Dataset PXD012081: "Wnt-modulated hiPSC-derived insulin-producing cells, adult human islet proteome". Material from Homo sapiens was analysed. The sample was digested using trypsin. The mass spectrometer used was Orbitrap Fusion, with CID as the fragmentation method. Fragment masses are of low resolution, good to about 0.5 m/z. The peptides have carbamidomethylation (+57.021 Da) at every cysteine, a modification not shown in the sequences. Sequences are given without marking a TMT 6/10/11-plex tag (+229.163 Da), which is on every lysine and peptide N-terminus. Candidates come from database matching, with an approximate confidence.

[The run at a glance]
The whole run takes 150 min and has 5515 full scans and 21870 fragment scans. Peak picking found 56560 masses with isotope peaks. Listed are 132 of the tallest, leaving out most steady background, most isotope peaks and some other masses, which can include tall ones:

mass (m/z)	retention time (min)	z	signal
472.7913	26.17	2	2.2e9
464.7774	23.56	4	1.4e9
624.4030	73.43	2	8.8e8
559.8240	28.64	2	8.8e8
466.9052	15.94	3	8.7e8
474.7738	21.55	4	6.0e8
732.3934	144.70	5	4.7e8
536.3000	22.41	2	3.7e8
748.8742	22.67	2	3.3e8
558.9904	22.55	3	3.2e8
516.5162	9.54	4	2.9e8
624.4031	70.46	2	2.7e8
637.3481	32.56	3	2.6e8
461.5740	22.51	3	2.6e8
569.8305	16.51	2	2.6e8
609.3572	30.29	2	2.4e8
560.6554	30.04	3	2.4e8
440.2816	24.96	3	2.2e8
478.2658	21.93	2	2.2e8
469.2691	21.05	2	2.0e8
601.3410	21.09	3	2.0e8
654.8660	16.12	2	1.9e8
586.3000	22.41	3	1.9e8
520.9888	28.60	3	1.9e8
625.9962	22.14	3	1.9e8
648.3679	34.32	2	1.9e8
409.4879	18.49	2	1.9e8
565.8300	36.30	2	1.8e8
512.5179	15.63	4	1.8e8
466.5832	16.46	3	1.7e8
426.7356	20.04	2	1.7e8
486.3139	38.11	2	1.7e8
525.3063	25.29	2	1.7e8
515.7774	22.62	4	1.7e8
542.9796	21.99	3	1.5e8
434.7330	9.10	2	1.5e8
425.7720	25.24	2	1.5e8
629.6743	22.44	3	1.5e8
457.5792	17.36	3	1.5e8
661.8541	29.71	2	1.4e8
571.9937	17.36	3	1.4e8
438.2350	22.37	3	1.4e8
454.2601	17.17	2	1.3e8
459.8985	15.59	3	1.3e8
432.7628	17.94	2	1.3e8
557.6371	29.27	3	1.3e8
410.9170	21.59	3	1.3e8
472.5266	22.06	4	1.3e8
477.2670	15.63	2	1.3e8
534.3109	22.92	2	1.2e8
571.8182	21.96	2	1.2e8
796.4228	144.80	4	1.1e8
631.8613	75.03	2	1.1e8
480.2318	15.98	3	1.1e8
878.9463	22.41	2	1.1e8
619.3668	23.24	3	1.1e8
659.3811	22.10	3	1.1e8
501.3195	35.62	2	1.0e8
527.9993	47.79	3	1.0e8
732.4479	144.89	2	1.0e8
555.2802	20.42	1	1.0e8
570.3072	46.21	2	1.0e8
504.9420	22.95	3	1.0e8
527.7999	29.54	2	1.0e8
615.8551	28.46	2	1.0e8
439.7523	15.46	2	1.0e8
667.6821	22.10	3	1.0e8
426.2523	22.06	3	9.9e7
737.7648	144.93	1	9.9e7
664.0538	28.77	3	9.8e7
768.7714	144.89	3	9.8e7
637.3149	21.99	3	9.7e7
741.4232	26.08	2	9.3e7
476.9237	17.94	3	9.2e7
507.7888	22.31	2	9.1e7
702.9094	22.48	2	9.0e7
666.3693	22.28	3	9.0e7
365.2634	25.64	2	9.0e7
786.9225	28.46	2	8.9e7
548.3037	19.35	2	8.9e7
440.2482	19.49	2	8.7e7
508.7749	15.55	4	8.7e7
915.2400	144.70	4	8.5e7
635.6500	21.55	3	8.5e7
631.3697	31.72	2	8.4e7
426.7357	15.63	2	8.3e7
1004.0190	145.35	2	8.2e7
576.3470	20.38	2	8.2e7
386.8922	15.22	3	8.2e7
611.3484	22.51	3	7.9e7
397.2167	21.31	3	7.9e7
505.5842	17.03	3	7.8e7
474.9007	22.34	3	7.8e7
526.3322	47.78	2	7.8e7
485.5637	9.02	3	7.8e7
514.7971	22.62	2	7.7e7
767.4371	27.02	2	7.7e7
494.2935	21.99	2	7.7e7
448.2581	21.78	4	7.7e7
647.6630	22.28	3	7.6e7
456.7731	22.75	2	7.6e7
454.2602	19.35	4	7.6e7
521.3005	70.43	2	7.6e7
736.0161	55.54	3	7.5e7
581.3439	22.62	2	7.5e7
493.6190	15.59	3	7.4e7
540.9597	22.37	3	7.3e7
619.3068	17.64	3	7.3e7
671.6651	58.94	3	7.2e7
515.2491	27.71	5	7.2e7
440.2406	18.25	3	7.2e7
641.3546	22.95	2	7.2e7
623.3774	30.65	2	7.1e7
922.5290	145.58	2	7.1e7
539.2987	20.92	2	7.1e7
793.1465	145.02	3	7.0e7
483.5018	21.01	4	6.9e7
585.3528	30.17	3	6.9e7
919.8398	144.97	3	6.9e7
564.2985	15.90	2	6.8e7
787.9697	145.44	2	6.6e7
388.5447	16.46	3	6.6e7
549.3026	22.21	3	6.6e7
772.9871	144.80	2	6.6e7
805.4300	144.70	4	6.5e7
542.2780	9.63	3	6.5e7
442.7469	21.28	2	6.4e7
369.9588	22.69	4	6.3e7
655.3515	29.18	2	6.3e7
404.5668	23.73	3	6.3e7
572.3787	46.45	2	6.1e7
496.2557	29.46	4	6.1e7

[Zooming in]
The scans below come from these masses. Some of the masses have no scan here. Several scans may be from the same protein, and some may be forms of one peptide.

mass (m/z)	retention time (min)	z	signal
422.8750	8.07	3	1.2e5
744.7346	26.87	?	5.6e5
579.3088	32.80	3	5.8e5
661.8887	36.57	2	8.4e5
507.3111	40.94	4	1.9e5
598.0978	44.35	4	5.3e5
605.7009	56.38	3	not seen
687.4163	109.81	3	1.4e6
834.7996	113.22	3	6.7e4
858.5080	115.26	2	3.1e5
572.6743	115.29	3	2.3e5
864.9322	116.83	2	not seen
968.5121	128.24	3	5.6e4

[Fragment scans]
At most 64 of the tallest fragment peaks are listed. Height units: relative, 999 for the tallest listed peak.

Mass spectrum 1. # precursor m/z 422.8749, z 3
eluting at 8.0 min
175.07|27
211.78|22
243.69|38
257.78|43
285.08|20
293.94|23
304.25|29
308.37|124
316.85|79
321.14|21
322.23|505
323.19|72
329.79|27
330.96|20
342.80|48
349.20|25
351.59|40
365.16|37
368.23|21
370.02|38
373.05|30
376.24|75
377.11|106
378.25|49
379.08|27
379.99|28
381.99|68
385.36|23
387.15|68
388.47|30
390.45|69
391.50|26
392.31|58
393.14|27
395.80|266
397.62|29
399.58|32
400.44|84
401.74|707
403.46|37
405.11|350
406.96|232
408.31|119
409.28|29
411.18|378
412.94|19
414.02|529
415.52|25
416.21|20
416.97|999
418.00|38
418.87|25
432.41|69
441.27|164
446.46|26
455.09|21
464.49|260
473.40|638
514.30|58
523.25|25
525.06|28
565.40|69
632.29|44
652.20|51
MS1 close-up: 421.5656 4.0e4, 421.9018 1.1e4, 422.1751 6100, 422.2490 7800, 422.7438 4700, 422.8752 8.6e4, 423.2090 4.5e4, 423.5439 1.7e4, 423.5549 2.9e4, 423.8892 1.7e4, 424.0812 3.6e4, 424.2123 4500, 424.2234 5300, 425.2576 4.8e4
Peptide matches:
- M[Oxidation]HTSQDFR (0.98)
Protein: Protein CEBPZOS (CEBPZOS, A8MTT3)
Peaks accounted for: 175.07 y1, 308.37 b3^2, 322.23 y2, 377.11 b1 or y6^2, 406.96 b5-H2O^2, 416.97 prec-H2O^3, 464.49 b6-H2O^2, 473.40 b6^2, 514.30 b2, 565.40 y4

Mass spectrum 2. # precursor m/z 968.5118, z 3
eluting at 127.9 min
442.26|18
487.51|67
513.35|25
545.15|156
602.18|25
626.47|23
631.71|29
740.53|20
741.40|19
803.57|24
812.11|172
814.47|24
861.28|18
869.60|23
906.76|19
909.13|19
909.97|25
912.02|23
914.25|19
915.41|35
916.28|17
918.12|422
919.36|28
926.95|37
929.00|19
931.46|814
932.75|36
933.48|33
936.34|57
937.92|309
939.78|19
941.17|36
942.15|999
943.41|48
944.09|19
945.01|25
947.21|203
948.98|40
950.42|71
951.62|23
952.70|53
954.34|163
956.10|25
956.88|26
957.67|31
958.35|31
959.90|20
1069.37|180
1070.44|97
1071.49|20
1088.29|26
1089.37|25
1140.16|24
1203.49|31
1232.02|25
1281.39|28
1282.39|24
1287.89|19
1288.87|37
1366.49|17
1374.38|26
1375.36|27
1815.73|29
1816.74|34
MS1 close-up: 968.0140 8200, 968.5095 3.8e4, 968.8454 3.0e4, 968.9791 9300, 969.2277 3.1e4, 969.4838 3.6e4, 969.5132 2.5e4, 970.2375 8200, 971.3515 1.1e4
Peptide matches:
- VIAINVDDPDAANYN[Deamidated]DINDVKR (0.65)
- VIAINVDDPDAANYNDIN[Deamidated]DVKR (0.30)
Protein: Inorganic pyrophosphatase (PPA1, Q15181)
Peaks accounted for (first sequence): 513.35 b3, 545.15 y7^2, 602.18 y8^2, 812.11 y12^2, 869.60 y13^2, 918.12 y14^2, 936.34 b7-H2O, 954.34 b7, 956.88 b16-H2O^2, 1069.37 b8, 1070.44 b8 M+1, 1088.29 y7, 1203.49 y8, 1281.39 b10, 1282.39 b10 M+1, 1366.49 y9, 1815.73 b15

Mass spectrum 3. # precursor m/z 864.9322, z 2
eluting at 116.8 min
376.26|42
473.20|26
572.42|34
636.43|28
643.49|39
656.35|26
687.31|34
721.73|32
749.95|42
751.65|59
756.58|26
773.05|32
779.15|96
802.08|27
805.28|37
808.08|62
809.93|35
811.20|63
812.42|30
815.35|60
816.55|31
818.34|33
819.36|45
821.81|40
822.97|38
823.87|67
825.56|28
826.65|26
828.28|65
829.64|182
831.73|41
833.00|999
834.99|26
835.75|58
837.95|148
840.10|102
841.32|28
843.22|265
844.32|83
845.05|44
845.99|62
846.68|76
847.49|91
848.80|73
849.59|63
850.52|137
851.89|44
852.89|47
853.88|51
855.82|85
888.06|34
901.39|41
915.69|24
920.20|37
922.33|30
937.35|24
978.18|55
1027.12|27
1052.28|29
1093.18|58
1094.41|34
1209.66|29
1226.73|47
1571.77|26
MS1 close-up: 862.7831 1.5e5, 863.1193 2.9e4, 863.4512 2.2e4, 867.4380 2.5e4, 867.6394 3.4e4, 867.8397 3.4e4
Peptide matches:
- CWTWDDIM[Oxidation]K (0.85)
- another sequence or form (0.15)
Protein: N(6)-adenosine-methyltransferase non-catalytic subunit METTL14 (METTL14, Q9HCE5)
Peaks accounted for: 855.82 prec-H2O^2, 978.18 b5, 1052.28 y6, 1093.18 b6

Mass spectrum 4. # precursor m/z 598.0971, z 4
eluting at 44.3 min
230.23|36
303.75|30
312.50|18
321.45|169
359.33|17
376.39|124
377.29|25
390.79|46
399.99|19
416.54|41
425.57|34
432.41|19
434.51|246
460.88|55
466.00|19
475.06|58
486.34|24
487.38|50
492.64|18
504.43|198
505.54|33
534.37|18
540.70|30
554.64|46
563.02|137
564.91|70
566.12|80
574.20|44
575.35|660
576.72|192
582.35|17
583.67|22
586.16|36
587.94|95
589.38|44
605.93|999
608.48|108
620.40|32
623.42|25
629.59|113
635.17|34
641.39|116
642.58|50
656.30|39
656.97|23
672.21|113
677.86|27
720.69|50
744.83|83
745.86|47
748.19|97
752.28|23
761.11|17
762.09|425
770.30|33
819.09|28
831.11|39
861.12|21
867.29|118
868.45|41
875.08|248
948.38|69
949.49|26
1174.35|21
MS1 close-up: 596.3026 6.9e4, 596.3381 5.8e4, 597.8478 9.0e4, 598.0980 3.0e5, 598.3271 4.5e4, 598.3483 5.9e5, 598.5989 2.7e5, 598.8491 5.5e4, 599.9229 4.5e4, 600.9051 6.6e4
Peptide matches:
- ETDPVKSPPLPEHQK (0.99)
Protein: Chromosome alignment-maintaining phosphoprotein 1 (CHAMP1, Q96JM3)
Peaks accounted for: 321.45 y3^2, 376.39 y1, 377.29 y1 M+1, 434.51 y5^2, 486.34 y2-H2O, 487.38 y2-NH3, 504.43 y2, 505.54 y2 M+1, 564.91 b6^2, 575.35 b3, 587.94 y8^2, 605.93 y12^3, 608.48 b7^2, 629.59 b13^3, 641.39 y3, 642.58 y3 M+1, 656.97 b8^2, 672.21 b4 or b14^3, 762.09 b10^2, 867.29 y5, 868.45 y5 M+1, 875.08 b12^2

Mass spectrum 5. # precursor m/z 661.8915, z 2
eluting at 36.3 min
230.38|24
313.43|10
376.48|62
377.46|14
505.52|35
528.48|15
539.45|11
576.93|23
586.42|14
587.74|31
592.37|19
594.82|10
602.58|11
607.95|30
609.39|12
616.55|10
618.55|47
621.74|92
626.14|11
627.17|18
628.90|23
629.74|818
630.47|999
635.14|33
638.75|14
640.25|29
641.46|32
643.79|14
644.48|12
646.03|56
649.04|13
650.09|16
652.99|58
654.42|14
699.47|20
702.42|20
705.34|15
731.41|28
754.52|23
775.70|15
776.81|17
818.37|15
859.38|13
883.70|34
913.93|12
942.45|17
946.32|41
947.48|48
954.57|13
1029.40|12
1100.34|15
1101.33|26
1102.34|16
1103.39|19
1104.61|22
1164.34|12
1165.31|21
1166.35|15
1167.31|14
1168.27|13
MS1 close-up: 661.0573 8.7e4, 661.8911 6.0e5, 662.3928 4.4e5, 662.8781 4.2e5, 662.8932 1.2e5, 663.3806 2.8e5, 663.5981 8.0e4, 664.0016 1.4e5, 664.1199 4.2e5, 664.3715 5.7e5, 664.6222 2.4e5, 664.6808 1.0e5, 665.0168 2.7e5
Peptide matches:
- M[Oxidation]SQLIEK (0.80)
- TCTLLEK (0.05)
Protein: DDB1- and CUL4-associated factor 1 (DCAF1, Q9Y4B6), if the peptide is right
Peaks accounted for (first sequence): 376.48 y1, 377.46 y1 M+1, 505.52 y2, 618.55 y3, 652.99 prec-H2O^2, 731.41 y4, 947.48 b6

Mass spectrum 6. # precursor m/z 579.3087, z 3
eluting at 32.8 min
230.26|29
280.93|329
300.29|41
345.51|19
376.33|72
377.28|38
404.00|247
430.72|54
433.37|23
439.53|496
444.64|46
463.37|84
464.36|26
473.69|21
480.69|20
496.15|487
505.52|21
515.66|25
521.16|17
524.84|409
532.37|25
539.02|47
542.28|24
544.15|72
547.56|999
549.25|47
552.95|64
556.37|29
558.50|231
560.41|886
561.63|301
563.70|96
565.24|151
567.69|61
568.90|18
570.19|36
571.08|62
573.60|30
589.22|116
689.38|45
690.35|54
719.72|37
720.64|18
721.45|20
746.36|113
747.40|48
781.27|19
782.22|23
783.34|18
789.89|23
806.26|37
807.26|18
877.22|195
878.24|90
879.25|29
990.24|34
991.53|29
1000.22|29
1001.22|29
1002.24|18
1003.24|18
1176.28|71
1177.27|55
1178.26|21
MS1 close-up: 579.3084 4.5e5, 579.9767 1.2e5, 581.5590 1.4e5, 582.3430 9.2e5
Peptide matches:
- M[Oxidation]PM[Oxidation]NAALGEPSK (0.99)
Protein: FRAS1-related extracellular matrix protein 2 (FREM2, Q5SZK8)
Peaks accounted for: 280.93 y3^2, 376.33 y1, 404.00 b5^2, 439.53 b6^2, 463.37 y2, 464.36 y2 M+1, 496.15 b7^2, 542.28 y3-H2O, 558.50 y9^2, 560.41 y3, 589.22 b9^2, 689.38 y4, 746.36 y5, 747.40 y5 M+1, 806.26 b5, 807.26 b5 M+1, 877.22 b6, 878.24 b6 M+1

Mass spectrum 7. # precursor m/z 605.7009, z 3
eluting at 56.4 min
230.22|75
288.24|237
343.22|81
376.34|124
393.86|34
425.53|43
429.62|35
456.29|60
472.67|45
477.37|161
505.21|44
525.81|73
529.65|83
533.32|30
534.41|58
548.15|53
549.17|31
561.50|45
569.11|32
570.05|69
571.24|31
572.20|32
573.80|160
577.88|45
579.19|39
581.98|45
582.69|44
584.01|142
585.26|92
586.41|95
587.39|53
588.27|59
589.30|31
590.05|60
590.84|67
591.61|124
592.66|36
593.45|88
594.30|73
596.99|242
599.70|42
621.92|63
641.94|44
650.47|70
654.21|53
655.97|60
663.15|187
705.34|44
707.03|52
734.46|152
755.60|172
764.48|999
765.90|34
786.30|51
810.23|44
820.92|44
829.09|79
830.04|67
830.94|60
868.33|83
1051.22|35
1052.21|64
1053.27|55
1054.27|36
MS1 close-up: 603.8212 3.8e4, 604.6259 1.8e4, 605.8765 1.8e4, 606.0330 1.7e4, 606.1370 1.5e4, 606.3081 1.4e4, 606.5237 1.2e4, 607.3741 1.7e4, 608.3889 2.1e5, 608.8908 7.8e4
Peptide matches:
- KAQASLNAGLDLR (0.99)
Protein: MOB kinase activator 3A (MOB3A, Q96BX8)
Peaks accounted for: 288.24 y2, 529.65 b6^2, 586.41 b7^2, 621.92 b8^2, 650.47 b9^2, 707.03 b10^2, 755.60 b11-H2O^2, 764.48 b11^2

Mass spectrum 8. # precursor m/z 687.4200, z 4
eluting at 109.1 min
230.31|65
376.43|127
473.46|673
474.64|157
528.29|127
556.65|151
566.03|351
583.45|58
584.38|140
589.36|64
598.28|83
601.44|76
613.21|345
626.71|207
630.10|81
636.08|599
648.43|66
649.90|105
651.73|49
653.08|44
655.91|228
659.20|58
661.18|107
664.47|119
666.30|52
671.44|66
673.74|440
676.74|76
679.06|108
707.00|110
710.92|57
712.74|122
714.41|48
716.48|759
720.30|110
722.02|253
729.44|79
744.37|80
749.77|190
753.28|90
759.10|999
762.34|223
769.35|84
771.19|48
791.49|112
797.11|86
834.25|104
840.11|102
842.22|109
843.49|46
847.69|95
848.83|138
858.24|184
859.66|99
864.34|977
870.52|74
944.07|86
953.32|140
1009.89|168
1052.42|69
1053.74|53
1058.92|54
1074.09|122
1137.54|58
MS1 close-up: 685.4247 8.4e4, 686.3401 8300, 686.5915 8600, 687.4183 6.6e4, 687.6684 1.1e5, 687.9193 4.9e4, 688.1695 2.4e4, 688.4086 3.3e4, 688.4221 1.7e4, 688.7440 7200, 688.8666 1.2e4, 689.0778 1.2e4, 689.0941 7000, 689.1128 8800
Peptide matches:
- ETEYKDKIPLLQQPK (0.99)
Protein: Peptidyl-glycine alpha-amidating monooxygenase (PAM, P19021)
Peaks accounted for: 376.43 y1, 473.46 y2, 474.64 y2 M+1, 528.29 b7^3, 566.03 b8^3, 584.38 y3-NH3, 589.36 b3, 598.28 b9^3, 601.44 y3, 613.21 b6^2, 636.08 b10^3, 673.74 b11^3, 716.48 b12^3, 720.30 y12^3, 729.44 y4, 759.10 b13^3, 762.34 y9^2, 791.49 b7^2 or b14^3, 797.11 y14^3, 944.07 b10-H2O^2, 953.32 b10^2, 1009.89 b11^2, 1074.09 b12^2, 1137.54 b13^2

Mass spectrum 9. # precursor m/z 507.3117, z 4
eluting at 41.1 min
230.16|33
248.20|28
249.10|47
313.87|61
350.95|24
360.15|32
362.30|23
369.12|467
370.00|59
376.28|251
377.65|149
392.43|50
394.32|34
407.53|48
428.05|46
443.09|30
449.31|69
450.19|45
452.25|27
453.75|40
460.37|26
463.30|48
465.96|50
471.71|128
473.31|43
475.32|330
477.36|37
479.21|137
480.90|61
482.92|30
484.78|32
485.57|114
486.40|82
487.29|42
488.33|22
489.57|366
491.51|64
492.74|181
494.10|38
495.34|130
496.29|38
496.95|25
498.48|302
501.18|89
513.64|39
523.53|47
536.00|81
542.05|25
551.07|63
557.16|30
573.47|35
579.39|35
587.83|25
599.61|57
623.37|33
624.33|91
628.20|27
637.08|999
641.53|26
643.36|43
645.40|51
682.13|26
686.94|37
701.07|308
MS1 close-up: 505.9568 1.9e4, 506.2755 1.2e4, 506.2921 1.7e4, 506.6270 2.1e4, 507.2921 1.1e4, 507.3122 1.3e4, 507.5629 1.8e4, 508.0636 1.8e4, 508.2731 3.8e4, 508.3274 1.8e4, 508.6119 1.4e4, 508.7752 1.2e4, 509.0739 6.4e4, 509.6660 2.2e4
Peptide matches:
- KLIQESDQHLK (0.99)
Protein: Transcription elongation regulator 1 (TCERG1, O14776)
Peaks accounted for: 376.28 y1, 377.65 y4^2, 471.71 b4^2, 479.21 y6^2, 489.57 y2, 536.00 b5^2, 637.08 b7^2, 701.07 b8^2

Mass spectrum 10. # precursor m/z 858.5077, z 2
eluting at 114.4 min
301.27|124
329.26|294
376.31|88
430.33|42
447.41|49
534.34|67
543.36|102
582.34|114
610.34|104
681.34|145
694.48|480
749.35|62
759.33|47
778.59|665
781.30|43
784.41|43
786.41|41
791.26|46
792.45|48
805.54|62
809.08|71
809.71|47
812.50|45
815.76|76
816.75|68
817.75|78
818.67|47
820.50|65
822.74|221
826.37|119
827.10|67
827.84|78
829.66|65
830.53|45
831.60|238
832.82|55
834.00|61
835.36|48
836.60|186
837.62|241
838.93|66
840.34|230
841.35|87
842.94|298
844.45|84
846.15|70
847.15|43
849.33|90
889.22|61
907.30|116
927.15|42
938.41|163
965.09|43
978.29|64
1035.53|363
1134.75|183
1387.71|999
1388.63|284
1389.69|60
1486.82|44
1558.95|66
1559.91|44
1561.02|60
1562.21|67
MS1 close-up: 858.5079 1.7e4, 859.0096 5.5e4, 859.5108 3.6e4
Peptide matches:
- VPGVVGAEPFSAK (0.99)
Protein: FRAS1-related extracellular matrix protein 2 (FREM2, Q5SZK8)
Peaks accounted for: 301.27 a1, 329.26 b1, 376.31 y1, 430.33 y2-NH3, 447.41 y2, 534.34 y3, 582.34 b4, 681.34 y4 or b5, 694.48 y12^2, 778.59 y5, 849.33 prec-H2O^2, 907.30 y6, 938.41 b8, 1035.53 y8, 1134.75 y9, 1387.71 y12, 1388.63 y12 M+1

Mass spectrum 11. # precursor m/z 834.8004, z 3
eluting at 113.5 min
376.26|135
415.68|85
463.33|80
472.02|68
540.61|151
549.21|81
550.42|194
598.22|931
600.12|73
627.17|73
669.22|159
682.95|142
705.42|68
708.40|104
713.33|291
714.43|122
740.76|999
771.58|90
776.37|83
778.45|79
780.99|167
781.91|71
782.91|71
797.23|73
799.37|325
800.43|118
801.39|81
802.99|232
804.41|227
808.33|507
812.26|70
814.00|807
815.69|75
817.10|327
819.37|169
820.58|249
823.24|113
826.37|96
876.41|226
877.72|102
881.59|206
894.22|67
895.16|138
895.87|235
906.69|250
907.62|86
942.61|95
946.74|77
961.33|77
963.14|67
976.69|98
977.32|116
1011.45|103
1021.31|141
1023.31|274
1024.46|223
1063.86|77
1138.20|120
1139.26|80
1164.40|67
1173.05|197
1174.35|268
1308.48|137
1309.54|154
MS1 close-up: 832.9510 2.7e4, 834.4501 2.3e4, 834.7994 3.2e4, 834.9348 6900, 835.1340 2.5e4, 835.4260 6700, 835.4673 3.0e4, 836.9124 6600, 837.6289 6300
Peptide matches:
- IKEIHDGLDFYYSSK (0.99)
Protein: 60S ribosomal export protein NMD3 (NMD3, Q96D46)
Peaks accounted for: 376.26 y1, 463.33 y2, 472.02 b4^2, 540.61 b5^2, 550.42 y3, 598.22 b6^2, 682.95 b8^2, 713.33 y4, 714.43 y4 M+1, 740.76 b9^2, 780.99 y11^2, 814.00 b10^2, 876.41 y5, 895.87 b11^2, 942.61 b4, 977.32 b12^2, 1011.45 b13-H2O^2, 1023.31 y6, 1024.46 y6 M+1, 1308.48 y9

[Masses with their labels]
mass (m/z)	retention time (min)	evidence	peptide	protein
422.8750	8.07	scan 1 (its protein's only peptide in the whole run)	M[Oxidation]HTSQDFR	CEBPZOS (rests on one peptide)
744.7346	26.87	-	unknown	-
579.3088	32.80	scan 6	M[Oxidation]PM[Oxidation]NAALGEPSK	FREM2
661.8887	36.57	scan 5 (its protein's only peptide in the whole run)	M[Oxidation]SQLIEK (uncertain)	DCAF1, if the peptide is right (rests on one peptide)
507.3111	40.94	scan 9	KLIQESDQHLK	TCERG1
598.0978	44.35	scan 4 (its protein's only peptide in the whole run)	ETDPVKSPPLPEHQK	CHAMP1 (rests on one peptide)
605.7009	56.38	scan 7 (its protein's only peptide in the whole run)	KAQASLNAGLDLR	MOB3A (rests on one peptide)
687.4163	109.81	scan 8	ETEYKDKIPLLQQPK	PAM
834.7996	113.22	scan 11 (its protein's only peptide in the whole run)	IKEIHDGLDFYYSSK	NMD3 (rests on one peptide)
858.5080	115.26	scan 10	VPGVVGAEPFSAK	FREM2
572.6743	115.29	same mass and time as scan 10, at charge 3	VPGVVGAEPFSAK	FREM2
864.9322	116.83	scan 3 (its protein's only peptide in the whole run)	CWTWDDIM[Oxidation]K	METTL14 (rests on one peptide)
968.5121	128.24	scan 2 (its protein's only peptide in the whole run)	VIAINVDDPDAANYN[Deamidated]DINDVKR (site uncertain)	PPA1 (rests on one peptide)

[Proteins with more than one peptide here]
- Scans 6 and 10: 2 peptides of FRAS1-related extracellular matrix protein 2 (FREM2, Q5SZK8). These scans cover residues 2104-2115 and 2513-2525 of its 3169 residues.